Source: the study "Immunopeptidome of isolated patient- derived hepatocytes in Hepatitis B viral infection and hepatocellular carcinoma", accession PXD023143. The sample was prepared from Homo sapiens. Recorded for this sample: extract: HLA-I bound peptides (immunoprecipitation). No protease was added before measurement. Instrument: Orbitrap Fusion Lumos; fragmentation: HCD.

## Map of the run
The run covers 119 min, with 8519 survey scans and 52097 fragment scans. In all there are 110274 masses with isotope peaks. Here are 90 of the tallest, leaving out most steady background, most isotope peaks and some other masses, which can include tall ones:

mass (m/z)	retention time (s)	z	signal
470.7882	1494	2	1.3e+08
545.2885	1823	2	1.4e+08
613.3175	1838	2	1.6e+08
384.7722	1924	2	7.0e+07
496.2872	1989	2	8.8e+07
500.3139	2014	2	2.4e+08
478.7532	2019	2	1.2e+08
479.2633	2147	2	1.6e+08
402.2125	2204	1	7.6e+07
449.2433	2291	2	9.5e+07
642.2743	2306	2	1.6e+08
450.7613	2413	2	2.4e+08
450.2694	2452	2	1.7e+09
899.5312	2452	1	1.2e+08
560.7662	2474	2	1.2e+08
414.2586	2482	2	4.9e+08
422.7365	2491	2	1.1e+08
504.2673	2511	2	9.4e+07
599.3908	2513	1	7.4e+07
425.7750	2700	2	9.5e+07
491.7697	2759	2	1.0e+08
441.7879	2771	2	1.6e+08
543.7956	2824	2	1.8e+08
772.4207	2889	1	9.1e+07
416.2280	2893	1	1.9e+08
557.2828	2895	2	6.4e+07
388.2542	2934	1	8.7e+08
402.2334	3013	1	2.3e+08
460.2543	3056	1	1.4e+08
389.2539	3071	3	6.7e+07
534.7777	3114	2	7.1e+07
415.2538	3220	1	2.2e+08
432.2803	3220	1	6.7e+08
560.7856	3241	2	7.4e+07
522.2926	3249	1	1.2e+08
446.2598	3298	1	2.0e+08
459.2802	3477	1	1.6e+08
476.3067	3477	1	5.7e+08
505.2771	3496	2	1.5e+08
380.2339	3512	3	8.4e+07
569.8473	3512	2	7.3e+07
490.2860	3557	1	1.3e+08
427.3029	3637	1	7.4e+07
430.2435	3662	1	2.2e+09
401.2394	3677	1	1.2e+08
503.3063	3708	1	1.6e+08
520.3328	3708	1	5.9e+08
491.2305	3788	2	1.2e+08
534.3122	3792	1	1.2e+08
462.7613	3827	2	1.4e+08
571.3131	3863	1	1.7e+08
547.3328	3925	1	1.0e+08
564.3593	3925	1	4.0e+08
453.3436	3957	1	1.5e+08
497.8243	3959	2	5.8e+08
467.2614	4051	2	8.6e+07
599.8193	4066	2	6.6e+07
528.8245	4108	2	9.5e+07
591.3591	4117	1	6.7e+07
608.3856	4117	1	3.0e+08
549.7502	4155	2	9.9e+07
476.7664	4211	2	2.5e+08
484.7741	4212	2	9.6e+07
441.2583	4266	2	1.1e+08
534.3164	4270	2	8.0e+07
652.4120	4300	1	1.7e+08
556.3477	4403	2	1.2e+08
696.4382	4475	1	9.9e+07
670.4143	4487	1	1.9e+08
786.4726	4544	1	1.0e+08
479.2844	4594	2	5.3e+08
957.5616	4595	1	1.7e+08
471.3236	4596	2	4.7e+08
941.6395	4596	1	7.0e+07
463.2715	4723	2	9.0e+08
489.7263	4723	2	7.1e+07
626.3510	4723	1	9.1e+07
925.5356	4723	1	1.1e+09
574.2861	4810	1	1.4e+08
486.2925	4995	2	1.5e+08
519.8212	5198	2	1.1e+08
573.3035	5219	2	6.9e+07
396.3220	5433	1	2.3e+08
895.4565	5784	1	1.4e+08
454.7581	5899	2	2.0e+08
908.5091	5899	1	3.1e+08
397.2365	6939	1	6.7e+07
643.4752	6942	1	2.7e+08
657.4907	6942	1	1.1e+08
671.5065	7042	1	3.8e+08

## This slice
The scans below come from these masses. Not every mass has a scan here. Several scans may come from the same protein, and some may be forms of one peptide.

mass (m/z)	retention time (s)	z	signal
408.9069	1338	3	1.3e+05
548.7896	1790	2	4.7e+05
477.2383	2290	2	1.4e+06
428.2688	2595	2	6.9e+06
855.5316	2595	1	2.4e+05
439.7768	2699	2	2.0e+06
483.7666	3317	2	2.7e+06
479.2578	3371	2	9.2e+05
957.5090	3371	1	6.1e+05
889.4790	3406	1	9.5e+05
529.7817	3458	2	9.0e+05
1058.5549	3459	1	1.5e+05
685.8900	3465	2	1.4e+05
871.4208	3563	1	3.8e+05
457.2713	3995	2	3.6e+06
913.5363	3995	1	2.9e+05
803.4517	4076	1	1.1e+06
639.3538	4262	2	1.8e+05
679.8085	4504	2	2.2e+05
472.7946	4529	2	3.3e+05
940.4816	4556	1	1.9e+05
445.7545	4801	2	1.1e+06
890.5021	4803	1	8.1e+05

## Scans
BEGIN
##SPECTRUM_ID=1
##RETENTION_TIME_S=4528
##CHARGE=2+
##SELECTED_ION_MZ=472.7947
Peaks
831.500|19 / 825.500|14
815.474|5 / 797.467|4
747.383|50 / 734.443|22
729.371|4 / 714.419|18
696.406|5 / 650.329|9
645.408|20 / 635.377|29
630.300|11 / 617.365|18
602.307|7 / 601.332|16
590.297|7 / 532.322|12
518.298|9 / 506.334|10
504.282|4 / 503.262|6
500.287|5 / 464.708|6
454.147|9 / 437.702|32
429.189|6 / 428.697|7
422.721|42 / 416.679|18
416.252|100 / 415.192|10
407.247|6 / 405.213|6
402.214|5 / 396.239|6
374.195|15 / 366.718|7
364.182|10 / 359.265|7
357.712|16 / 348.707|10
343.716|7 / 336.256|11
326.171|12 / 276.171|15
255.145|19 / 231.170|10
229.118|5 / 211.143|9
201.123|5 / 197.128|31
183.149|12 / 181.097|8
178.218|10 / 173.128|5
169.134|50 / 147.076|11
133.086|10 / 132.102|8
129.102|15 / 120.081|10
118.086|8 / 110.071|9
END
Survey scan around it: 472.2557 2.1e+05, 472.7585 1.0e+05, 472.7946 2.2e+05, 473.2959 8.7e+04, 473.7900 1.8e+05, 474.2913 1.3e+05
Candidate: IPVEFKLV
Probability: 0.99
Ions assigned:
118.086,y1
231.170,y2
359.265,y3
506.334,y4
635.377,y5
734.443,y6
831.500,y7
416.252,y7^2
211.143,b2
714.419,b6
357.712,b6^2
617.365,y5-18
407.247,y7-18^2
696.406,b6-18
348.707,b6-18^2
183.149,a2
326.171,int. PVE
405.213,int. EFK
504.282,int. VEFK
518.298,int. EFKL
601.332,int. PVEFK
120.081,F immonium

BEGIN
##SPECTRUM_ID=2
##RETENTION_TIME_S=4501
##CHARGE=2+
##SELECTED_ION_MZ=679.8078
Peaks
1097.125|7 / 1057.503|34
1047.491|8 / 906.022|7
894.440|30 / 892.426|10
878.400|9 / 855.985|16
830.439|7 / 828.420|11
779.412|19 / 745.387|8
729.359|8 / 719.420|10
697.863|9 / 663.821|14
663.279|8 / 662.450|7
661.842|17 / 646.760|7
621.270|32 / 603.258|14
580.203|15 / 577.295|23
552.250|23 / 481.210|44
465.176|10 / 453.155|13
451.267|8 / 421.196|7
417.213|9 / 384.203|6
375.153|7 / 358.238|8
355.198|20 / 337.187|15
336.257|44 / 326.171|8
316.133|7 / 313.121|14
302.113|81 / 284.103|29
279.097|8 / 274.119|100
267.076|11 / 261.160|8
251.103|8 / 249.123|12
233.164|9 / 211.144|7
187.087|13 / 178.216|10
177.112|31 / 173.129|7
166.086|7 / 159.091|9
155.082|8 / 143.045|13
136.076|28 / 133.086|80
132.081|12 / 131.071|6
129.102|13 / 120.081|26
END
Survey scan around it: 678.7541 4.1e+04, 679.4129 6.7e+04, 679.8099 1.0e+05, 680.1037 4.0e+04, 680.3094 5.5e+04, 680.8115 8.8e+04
Candidate: DWYDVKAPAM(ox)F
Probability: 0.99
Ions assigned:
166.086,y1
313.121,y2
481.210,y4
552.250,y5
779.412,y7
894.440,y8
1057.503,y9
302.113,b2
465.176,b3
580.203,b4
878.400,b7
249.123,y2-64
417.213,y4-64
830.439,y8-64
284.103,b2-18
274.119,a2
251.103,int. YD-28
279.097,int. YD
316.133,int. PAM(ox)
120.081,F immonium
136.076,Y immonium
159.091,W immonium

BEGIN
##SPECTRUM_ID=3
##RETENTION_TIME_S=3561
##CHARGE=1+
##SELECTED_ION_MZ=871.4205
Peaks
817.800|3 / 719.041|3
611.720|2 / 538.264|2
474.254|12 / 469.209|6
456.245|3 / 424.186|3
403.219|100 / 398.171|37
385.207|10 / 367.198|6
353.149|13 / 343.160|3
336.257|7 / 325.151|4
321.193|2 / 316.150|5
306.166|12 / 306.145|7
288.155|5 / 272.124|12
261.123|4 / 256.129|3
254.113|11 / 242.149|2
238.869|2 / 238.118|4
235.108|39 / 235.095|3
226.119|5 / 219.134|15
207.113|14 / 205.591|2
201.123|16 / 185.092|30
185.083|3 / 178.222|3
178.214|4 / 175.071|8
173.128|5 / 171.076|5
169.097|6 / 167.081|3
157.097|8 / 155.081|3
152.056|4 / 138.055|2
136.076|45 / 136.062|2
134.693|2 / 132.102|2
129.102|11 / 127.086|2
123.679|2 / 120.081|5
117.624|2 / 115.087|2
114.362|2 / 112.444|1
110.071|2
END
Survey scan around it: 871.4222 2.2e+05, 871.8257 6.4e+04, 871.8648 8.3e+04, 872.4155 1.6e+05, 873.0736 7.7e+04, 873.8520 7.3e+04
Candidate: YAYAPSSL
Probability: 0.99
Ions assigned:
132.102,y1
219.134,y2
306.166,y3
403.219,y4
474.254,y5
235.108,b2
398.171,b3
469.209,b4
201.123,y2-18
288.155,y3-18
385.207,y4-18
456.245,y5-18
207.113,a2
157.097,int. PS-28
167.081,int. PS-18
169.097,int. AP
175.071,int. SS
185.092,int. PS
238.118,int. APS-18
254.113,int. PSS-18
256.129,int. APS
272.124,int. PSS
306.145,int. AYA
343.160,int. APSS
136.076,Y immonium

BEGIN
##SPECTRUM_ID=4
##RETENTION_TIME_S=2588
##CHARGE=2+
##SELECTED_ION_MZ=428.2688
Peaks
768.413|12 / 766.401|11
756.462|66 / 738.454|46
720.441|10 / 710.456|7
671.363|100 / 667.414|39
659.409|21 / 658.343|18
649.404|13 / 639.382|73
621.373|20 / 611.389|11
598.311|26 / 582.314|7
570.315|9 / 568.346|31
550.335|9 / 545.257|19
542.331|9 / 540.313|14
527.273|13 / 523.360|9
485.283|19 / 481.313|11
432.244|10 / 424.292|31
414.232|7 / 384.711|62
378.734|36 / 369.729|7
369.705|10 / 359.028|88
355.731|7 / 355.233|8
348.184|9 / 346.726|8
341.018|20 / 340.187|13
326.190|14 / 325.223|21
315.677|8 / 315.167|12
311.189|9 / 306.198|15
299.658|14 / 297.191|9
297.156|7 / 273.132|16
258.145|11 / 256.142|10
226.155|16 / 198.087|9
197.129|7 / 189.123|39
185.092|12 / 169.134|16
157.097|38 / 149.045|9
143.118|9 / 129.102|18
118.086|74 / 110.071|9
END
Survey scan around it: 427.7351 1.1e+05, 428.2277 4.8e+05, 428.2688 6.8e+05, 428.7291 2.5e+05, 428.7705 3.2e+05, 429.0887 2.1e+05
Candidate: VPKVVGSAV
Probability: 0.99
Ions assigned:
118.086,y1
189.123,y2
432.244,y5
659.409,y7
756.462,y8
378.734,y8^2
197.129,b2
325.223,b3
424.292,b4
523.360,b5
667.414,b7
738.454,b8
369.729,b8^2
258.145,y3-18
315.167,y4-18
414.232,y5-18
649.404,b7-18
720.441,b8-18
169.134,a2
710.456,a8
481.313,int. PKVVG
568.346,int. PKVVGS

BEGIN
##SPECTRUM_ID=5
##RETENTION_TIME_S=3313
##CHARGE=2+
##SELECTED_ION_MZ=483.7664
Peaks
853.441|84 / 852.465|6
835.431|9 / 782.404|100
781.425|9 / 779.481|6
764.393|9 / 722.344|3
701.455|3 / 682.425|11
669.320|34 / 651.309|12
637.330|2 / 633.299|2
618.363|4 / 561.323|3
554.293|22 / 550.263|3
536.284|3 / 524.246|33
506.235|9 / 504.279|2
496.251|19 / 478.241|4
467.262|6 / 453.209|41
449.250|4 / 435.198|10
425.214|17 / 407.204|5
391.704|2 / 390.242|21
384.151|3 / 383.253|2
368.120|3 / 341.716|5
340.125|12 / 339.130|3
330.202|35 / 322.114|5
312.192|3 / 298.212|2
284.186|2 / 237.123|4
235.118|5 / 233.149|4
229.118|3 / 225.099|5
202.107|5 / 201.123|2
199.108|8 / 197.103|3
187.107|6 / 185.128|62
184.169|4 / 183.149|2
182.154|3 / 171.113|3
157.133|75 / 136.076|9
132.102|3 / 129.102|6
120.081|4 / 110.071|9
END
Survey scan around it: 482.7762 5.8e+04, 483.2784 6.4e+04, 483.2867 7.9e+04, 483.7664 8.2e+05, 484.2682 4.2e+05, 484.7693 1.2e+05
Candidate: IALDSHPTI
Probability: 0.99
Ions assigned:
132.102,y1
233.149,y2
330.202,y3
467.262,y4
554.293,y5
669.320,y6
782.404,y7
391.704,y7^2
853.441,y8
185.128,b2
298.212,b3
637.330,b6
835.431,b8
312.192,y3-18
449.250,y4-18
536.284,y5-18
651.309,y6-18
764.393,y7-18
157.133,a2
171.113,int. PT-28
197.103,int. SH-28
199.108,int. PT
201.123,int. LD-28
225.099,int. SH
229.118,int. LD
235.118,int. HP
322.114,int. DSH-18
340.125,int. DSH
453.209,int. LDSH
110.071,H immonium

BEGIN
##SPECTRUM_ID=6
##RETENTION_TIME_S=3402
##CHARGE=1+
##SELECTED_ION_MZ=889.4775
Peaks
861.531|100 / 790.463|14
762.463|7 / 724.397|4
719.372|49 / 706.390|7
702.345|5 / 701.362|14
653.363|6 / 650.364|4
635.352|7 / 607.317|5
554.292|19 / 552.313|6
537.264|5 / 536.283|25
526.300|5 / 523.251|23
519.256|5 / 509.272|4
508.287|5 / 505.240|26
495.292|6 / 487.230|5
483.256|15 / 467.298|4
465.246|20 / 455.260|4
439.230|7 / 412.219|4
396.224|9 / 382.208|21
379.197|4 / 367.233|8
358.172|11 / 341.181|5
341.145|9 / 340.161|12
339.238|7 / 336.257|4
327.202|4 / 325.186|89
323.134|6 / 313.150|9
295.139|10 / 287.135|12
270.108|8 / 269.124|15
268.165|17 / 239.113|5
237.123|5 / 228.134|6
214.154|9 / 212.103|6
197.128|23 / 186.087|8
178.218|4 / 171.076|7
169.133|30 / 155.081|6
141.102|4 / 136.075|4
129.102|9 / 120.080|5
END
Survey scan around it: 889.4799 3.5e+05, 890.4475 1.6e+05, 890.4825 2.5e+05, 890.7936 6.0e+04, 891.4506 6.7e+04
Candidate: VAPVQGTAF
Probability: 0.99
Ions assigned:
237.123,y2
523.251,y5
719.372,y7
268.165,b3
367.233,b4
495.292,b5
552.313,b6
653.363,b7
724.397,b8
505.240,y5-18
701.362,y7-18
702.345,y7-17
635.352,b7-18
706.390,b8-18
339.238,a4
467.298,a5
269.124,int. QGT-18
287.135,int. QGT
325.186,int. PVQ
358.172,int. QGTA
382.208,int. PVQG
396.224,int. APVQ
483.256,int. PVQGT
554.292,int. PVQGTA
120.080,F immonium

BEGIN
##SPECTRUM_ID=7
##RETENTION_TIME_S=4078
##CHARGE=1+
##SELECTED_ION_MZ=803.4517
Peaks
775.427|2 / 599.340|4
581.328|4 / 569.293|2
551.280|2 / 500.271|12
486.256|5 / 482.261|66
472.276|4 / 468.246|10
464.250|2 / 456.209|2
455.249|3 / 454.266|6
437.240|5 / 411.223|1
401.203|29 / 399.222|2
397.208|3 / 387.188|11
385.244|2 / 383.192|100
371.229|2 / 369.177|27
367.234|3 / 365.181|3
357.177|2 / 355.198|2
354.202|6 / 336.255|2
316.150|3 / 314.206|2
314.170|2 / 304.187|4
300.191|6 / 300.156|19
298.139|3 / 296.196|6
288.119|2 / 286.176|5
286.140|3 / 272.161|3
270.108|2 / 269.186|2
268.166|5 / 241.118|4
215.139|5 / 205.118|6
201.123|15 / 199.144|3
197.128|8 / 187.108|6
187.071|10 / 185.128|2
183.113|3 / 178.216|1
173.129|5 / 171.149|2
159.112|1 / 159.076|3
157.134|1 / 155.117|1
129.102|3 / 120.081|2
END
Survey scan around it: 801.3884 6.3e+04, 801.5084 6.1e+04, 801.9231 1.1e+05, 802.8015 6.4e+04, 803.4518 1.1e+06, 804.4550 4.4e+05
Candidate: DAITVVSV
Probability: 0.98
Ions assigned:
205.118,y2
304.187,y3
187.071,b2
300.156,b3
401.203,b4
500.271,b5
599.340,b6
187.108,y2-18
286.176,y3-18
385.244,y4-18
383.192,b4-18
482.261,b5-18
581.328,b6-18
159.076,a2
272.161,a3
472.276,a5
157.134,int. AI-28
171.149,int. VV-28
173.129,int. TV-28
183.113,int. TV-18
185.128,int. AI
197.128,int. IT-18
199.144,int. VV
201.123,int. TV
215.139,int. IT
296.196,int. ITV-18
300.191,int. TVV
314.206,int. ITV

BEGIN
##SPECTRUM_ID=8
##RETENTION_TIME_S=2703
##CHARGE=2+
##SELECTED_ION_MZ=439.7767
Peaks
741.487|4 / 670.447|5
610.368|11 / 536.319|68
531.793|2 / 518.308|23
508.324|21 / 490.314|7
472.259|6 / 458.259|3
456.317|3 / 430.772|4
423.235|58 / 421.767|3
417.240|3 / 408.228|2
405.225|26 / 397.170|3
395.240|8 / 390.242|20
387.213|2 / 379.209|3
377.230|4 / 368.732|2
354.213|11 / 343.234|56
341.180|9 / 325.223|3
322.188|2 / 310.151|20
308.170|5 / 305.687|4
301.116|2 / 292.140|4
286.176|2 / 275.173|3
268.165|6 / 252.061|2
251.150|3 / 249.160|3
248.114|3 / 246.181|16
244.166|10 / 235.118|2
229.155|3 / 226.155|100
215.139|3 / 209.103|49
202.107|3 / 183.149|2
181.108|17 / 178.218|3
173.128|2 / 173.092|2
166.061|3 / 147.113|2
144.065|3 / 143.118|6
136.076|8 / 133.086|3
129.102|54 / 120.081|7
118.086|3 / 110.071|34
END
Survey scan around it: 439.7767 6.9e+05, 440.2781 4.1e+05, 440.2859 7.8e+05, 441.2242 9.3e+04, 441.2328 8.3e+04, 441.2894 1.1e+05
Candidate: HATIIPKV
Probability: 0.99
Ions assigned:
118.086,y1
246.181,y2
343.234,y3
456.317,y4
670.447,y6
741.487,y7
209.103,b2
310.151,b3
423.235,b4
536.319,b5
229.155,y2-17
325.223,y3-18
292.140,b3-18
405.225,b4-18
518.308,b5-18
181.108,a2
395.240,a4
508.324,a5
430.772,precursor-18^2
173.092,int. AT
215.139,int. TI
226.155,int. PK
268.165,int. ATI-18
286.176,int. ATI
110.071,H immonium

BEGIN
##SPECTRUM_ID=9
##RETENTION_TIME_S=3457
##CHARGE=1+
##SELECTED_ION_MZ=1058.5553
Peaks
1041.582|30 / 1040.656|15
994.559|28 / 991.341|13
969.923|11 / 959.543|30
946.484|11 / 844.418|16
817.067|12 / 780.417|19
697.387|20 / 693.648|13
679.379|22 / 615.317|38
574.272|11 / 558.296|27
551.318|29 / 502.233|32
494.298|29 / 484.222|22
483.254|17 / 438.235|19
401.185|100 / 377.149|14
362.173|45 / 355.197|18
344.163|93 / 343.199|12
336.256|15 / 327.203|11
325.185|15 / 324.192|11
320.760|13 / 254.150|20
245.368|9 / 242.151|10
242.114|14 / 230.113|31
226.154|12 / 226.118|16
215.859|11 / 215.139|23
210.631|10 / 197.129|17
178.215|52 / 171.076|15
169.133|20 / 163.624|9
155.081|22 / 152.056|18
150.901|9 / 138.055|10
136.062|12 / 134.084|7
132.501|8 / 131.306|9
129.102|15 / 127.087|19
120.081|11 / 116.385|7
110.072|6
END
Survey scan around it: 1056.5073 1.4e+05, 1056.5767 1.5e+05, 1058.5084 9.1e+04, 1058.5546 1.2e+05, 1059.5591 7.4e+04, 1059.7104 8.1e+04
Candidate: TQLTGPVM(ox)PV
Probability: 0.99
Ions assigned:
215.139,y2
362.173,y3
558.296,y5
615.317,y6
230.113,b2
343.199,b3
697.387,b7
844.418,b8
197.129,y2-18
344.163,y3-18
494.298,y5-64
551.318,y6-64
483.254,b5-18
679.379,b7-18
994.559,precursor-64
254.150,int. GPV
355.197,int. TGPV
401.185,int. GPVM(ox)

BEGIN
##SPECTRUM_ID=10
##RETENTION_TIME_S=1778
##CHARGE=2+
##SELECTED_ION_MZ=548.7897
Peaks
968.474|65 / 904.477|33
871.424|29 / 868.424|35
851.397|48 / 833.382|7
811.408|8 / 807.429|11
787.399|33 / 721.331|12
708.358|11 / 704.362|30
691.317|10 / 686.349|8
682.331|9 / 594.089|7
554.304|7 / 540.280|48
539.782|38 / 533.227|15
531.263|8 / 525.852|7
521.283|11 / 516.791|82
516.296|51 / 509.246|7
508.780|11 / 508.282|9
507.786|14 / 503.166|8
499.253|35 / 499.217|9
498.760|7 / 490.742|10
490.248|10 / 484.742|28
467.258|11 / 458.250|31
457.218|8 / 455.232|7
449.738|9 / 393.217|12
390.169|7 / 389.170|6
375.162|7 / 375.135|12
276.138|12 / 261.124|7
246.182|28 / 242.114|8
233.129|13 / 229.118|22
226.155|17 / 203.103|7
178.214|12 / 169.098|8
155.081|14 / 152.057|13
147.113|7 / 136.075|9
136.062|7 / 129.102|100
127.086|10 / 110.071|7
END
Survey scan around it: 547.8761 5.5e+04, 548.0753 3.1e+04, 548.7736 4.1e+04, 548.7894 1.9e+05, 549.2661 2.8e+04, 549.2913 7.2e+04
Candidate: KPYESVM(ox)KV
Probability: 0.99
Ions assigned:
246.182,y2
393.217,y3
708.358,y6
871.424,y7
968.474,y8
484.742,y8^2
226.155,b2
704.362,b6
851.397,b7
490.248,b8^2
807.429,y7-64
904.477,y8-64
686.349,b6-18
787.399,b7-64
833.382,b7-18
516.791,precursor-64^2
539.782,precursor-18^2
540.280,precursor-17^2
390.169,int. PYE
136.075,Y immonium

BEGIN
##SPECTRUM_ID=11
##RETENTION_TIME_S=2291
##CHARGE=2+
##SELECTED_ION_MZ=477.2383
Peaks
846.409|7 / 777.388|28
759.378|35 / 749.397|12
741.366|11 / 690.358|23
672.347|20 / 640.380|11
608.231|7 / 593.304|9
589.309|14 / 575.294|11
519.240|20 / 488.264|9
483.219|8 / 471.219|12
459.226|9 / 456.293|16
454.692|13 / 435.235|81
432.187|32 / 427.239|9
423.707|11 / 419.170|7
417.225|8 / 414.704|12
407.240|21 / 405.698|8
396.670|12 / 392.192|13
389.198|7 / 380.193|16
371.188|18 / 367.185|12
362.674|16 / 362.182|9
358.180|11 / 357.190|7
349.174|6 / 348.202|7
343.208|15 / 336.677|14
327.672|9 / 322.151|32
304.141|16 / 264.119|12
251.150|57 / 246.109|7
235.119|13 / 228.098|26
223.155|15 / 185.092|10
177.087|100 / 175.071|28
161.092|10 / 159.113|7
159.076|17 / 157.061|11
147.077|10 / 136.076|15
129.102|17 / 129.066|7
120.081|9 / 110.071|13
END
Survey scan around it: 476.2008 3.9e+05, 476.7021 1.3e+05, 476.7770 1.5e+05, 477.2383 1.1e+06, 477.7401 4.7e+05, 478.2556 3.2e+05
Candidate: SPHLPGTSSA
Probability: 0.99
Ions assigned:
177.087,y2
264.119,y3
519.240,y6
185.092,b2
322.151,b3
435.235,b4
589.309,b6
690.358,b7
777.388,b8
389.198,b8^2
159.076,y2-18
246.109,y3-18
304.141,b3-18
417.225,b4-18
672.347,b7-18
336.677,b7-18^2
759.378,b8-18
380.193,b8-18^2
846.409,b9-18
423.707,b9-18^2
407.240,a4
749.397,a8
147.077,int. SS-28
157.061,int. SS-18
175.071,int. SS
223.155,int. HL-28
235.119,int. PH
251.150,int. HL
348.202,int. PHL
110.071,H immonium

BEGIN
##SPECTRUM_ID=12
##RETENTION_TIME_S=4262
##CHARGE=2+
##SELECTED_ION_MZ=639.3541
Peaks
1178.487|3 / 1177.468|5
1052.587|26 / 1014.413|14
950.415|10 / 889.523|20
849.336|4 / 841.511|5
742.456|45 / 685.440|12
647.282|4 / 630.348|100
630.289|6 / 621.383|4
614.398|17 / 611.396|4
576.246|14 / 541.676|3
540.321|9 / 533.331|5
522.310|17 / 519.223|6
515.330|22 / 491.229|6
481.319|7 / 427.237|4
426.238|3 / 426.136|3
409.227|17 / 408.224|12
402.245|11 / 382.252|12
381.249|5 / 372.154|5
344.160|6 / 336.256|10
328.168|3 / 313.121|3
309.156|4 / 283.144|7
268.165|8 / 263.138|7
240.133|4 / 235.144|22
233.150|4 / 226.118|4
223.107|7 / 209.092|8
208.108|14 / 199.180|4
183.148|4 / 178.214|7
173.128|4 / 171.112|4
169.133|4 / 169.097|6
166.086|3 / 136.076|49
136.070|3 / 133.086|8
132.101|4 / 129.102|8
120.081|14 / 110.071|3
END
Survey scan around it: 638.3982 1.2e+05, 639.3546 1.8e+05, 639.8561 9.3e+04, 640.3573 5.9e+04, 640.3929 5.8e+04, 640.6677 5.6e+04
Candidate: QPYFGAVIGRVA
Probability: 0.99
Ions assigned:
402.245,y4
515.330,y5
614.398,y6
685.440,y7
742.456,y8
889.523,y9
1052.587,y10
226.118,b2
171.112,y2-18
208.108,b2-18
209.092,b2-17
372.154,b3-17
519.223,b4-17
576.246,b5-17
647.282,b6-17
630.348,precursor-18^2
120.081,F immonium
136.076,Y immonium

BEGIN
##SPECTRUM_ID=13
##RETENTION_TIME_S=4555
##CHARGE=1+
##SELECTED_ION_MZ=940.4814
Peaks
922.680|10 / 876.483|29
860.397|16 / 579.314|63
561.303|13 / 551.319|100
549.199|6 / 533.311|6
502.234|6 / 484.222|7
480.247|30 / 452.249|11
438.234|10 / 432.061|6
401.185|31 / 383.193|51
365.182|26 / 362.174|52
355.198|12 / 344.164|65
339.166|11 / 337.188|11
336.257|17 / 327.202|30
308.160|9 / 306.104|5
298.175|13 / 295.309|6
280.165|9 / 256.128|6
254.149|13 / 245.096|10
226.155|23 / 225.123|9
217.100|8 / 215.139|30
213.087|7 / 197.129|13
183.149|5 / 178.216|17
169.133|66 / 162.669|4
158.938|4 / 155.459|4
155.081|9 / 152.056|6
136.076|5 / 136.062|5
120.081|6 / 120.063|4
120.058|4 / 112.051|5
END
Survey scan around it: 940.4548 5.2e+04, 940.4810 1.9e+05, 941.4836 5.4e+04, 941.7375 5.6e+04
Compared with scan 9, this peptide measures about 118.07 Da lighter. The peaks in common include that scan's y2 and y3. Moved by the same mass: scan 9's b3 to 225.123 (b2 here), b7 to 579.314 (b6 here).
Candidate: (pyro)-QLTGPVM(ox)PV
Probability: 0.99
Ions assigned:
215.139,y2
362.174,y3
225.123,b2
383.193,b4
480.247,b5
579.314,b6
344.164,y3-18
365.182,b4-18
561.303,b6-18
197.129,a2
298.175,a3
355.198,a4
452.249,a5
551.319,a6
876.483,precursor-64
254.149,int. GPV
256.128,int. TGP
401.185,int. GPVM(ox)

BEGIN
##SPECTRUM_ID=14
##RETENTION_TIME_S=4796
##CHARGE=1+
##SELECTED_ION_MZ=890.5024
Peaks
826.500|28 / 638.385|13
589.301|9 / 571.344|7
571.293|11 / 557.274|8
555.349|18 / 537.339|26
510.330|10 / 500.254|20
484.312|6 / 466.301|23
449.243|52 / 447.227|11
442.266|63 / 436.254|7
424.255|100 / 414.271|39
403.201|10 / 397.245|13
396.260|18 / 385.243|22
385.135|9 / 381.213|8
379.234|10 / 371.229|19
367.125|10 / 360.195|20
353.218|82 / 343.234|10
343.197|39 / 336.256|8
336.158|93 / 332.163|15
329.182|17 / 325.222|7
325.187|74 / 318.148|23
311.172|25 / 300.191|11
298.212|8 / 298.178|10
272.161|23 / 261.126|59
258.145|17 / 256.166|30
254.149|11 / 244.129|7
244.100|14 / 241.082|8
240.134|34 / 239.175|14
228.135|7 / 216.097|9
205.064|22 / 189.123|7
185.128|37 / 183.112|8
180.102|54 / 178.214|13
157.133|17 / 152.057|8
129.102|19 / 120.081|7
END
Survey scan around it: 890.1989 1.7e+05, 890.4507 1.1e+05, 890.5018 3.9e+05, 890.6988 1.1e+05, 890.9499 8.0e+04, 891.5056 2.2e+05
Candidate: ALASVIM(ox)GL
Probability: 0.95
Ions assigned:
189.123,y2
336.158,y3
449.243,y4
185.128,b2
256.166,b3
343.197,b4
442.266,b5
555.349,b6
272.161,y3-64
318.148,y3-18
385.243,y4-64
484.312,y5-64
571.344,y6-64
325.187,b4-18
424.255,b5-18
537.339,b6-18
638.385,b7-64
157.133,a2
414.271,a5
826.500,precursor-64
240.134,int. ASV-18
258.145,int. ASV
300.191,int. SVI
360.195,int. VIM(ox)
371.229,int. LASV
447.227,int. SVIM(ox)

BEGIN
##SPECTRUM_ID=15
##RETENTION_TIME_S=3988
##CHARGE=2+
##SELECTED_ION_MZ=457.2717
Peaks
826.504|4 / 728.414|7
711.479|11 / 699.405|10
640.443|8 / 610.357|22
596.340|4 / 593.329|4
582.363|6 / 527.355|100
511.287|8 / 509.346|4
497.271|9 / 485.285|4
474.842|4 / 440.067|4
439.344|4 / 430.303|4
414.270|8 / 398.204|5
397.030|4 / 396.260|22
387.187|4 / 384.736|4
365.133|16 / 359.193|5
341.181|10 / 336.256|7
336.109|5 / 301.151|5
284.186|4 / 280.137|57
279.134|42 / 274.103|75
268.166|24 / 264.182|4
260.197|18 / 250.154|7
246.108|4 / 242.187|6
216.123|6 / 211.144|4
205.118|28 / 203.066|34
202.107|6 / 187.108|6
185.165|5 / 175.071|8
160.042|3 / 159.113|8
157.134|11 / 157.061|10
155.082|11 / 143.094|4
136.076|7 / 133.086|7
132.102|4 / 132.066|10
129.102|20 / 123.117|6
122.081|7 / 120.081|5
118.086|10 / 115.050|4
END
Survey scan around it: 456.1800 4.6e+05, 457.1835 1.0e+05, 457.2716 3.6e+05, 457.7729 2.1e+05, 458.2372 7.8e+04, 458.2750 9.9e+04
Candidate: SDAIPGLKI
Probability: 0.99
Ions assigned:
132.102,y1
260.197,y2
430.303,y4
527.355,y5
264.182,y5^2
640.443,y6
711.479,y7
826.504,y8
203.066,b2
274.103,b3
387.187,b4
242.187,y2-18
175.071,a2
246.108,a3
359.193,a4
268.166,int. IPG
396.260,int. PGLK

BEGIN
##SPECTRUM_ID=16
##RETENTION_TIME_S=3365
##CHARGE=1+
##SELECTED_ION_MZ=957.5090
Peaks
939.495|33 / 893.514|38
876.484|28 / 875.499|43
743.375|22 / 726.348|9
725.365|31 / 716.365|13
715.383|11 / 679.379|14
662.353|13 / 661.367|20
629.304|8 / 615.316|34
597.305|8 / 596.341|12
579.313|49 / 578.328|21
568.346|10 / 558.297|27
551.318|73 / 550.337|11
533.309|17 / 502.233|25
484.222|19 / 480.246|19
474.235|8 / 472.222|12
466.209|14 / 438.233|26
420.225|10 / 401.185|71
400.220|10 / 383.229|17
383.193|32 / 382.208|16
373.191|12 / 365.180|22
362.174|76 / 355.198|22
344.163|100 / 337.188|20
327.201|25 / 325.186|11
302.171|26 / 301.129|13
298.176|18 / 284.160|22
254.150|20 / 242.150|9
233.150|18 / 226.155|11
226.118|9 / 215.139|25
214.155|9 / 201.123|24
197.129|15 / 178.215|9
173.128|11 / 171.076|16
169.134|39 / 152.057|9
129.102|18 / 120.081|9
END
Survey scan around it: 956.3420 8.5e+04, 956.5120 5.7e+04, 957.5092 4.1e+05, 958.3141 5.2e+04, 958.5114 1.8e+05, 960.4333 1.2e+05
Relative to scan 13, the neutral mass is about 17.03 Da heavier. Recurring here: that scan's y2 and y3. Moved by the same mass: that scan's b2 to 242.150, b4 to 400.220, b6 to 596.341.
Candidate: QLTGPVM(ox)PV
Probability: 0.99
Ions assigned:
215.139,y2
362.174,y3
558.297,y5
615.316,y6
716.365,y7
242.150,b2
400.220,b4
596.341,b6
743.375,b7
197.129,y2-18
298.176,y3-64
344.163,y3-18
551.318,y6-64
382.208,b4-18
383.193,b4-17
480.246,b5-17
578.328,b6-18
579.313,b6-17
679.379,b7-64
725.365,b7-18
726.348,b7-17
214.155,a2
568.346,a6
715.383,a7
893.514,precursor-64
939.495,precursor-18
254.150,int. GPV
355.198,int. TGPV
401.185,int. GPVM(ox)

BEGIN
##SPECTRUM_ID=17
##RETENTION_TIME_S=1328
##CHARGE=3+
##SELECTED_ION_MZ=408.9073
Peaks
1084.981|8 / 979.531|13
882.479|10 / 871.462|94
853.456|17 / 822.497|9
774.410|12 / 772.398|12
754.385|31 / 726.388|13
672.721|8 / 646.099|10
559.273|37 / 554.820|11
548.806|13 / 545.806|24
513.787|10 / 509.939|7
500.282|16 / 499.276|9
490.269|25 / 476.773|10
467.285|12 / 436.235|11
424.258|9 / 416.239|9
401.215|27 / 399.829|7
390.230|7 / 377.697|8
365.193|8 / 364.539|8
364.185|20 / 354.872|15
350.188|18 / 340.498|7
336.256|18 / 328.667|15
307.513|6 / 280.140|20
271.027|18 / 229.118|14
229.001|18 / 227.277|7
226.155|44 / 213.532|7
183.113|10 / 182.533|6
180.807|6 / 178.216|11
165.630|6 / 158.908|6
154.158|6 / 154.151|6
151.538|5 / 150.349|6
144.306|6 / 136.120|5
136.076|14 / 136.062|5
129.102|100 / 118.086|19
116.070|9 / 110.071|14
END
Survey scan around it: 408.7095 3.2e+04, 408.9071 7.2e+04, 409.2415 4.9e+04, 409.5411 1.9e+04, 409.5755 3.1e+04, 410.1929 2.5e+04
Candidate: KPKPNGRTVEV
Probability: 0.99
Ions assigned:
118.086,y1
774.410,y7
871.462,y8
436.235,y8^2
500.282,y9^2
548.806,y10^2
226.155,b2
229.118,y2-18
853.456,y8-18
545.806,b10-17^2

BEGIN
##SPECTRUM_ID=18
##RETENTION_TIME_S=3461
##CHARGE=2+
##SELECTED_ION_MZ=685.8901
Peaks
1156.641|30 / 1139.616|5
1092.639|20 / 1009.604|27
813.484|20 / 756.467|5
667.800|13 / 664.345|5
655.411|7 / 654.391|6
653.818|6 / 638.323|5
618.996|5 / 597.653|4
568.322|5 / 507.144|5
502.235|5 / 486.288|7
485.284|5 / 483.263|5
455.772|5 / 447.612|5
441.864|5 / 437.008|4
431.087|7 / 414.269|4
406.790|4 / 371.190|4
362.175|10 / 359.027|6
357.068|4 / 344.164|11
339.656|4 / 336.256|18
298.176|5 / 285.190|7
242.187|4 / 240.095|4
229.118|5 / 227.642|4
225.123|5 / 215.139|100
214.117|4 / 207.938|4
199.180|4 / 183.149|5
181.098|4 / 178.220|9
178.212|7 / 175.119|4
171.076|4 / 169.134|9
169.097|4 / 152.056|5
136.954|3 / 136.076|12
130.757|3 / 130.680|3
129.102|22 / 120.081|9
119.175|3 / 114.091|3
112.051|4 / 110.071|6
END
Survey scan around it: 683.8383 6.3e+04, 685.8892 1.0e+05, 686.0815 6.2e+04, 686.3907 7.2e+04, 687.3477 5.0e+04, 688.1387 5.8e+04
Against scan 9, this peptide measures about 312.22 Da heavier. The peaks in common include that scan's y2 and y3. Moved by the same mass: scan 9's b3 to 655.411 (b6 here), b7 to 1009.604 (b10 here), b8 to 1156.641 (b11 here).
Candidate: KLATQLTGPVM(ox)PV
Probability: 0.99
Ions assigned:
215.139,y2
362.175,y3
242.187,b2
414.269,b4
655.411,b6
756.467,b7
813.484,b8
455.772,b9^2
1009.604,b10
1156.641,b11
298.176,y3-64
344.164,y3-18
1092.639,b11-64
1139.616,b11-17

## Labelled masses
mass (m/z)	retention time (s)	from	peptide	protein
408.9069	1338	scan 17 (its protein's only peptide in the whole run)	KPKPNGRTVEV	MTDH (rests on one peptide)
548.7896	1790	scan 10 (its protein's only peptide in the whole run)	KPYESVM(ox)KV	ADSL (rests on one peptide)
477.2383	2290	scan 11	SPHLPGTSSA	ASXL1
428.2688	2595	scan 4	VPKVVGSAV	YTHDF2
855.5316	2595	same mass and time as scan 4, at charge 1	VPKVVGSAV	YTHDF2
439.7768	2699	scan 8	HATIIPKV	PPP2R1A
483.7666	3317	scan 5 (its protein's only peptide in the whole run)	IALDSHPTI	ID2 (rests on one peptide)
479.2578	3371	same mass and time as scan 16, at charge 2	QLTGPVM(ox)PV	RPL13
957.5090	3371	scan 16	QLTGPVM(ox)PV	RPL13
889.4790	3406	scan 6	VAPVQGTAF	GALM
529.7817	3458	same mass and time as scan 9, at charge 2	TQLTGPVM(ox)PV	RPL13
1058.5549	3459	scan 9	TQLTGPVM(ox)PV	RPL13
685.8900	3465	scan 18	KLATQLTGPVM(ox)PV	RPL13
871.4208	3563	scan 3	YAYAPSSL	YTHDF2
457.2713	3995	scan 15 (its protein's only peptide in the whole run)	SDAIPGLKI	TBC1D15 (rests on one peptide)
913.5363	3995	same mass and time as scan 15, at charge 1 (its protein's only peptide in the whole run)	SDAIPGLKI	TBC1D15 (rests on one peptide)
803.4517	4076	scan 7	DAITVVSV	MCM9
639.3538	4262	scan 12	QPYFGAVIGRVA	GALM
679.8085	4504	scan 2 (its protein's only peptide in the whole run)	DWYDVKAPAM(ox)F	RPS3A (rests on one peptide)
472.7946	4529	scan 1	IPVEFKLV	ATP13A1
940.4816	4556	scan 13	(pyro)-QLTGPVM(ox)PV	RPL13
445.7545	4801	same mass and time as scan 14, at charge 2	ALASVIM(ox)GL	PPP2R1A (or a close relative)
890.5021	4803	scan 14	ALASVIM(ox)GL	PPP2R1A (or a close relative)

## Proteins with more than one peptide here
- Scans 3 and 4: 2 peptides of YTH domain-containing family protein 2 (YTHDF2, Q9Y5A9). These scans cover residues 153-160 and 203-211 of its 579 residues.
- Scans 6 and 12: 2 peptides of Galactose mutarotase (GALM, Q96C23). These scans cover residues 69-80 and 214-222 of its 342 residues.
- Scans 8 and 14: 2 peptides of Serine/threonine-protein phosphatase 2A 65 kDa regulatory subunit A alpha isoform (PPP2R1A, P30153). These scans cover residues 344-352 and 479-486 of its 589 residues. 1 of the peptides could also come from a close relative.
- Scans 9, 13, 16 and 18: 3 peptides of Large ribosomal subunit protein eL13 (RPL13, P26373). These scans cover residues 145-157 of its 211 residues.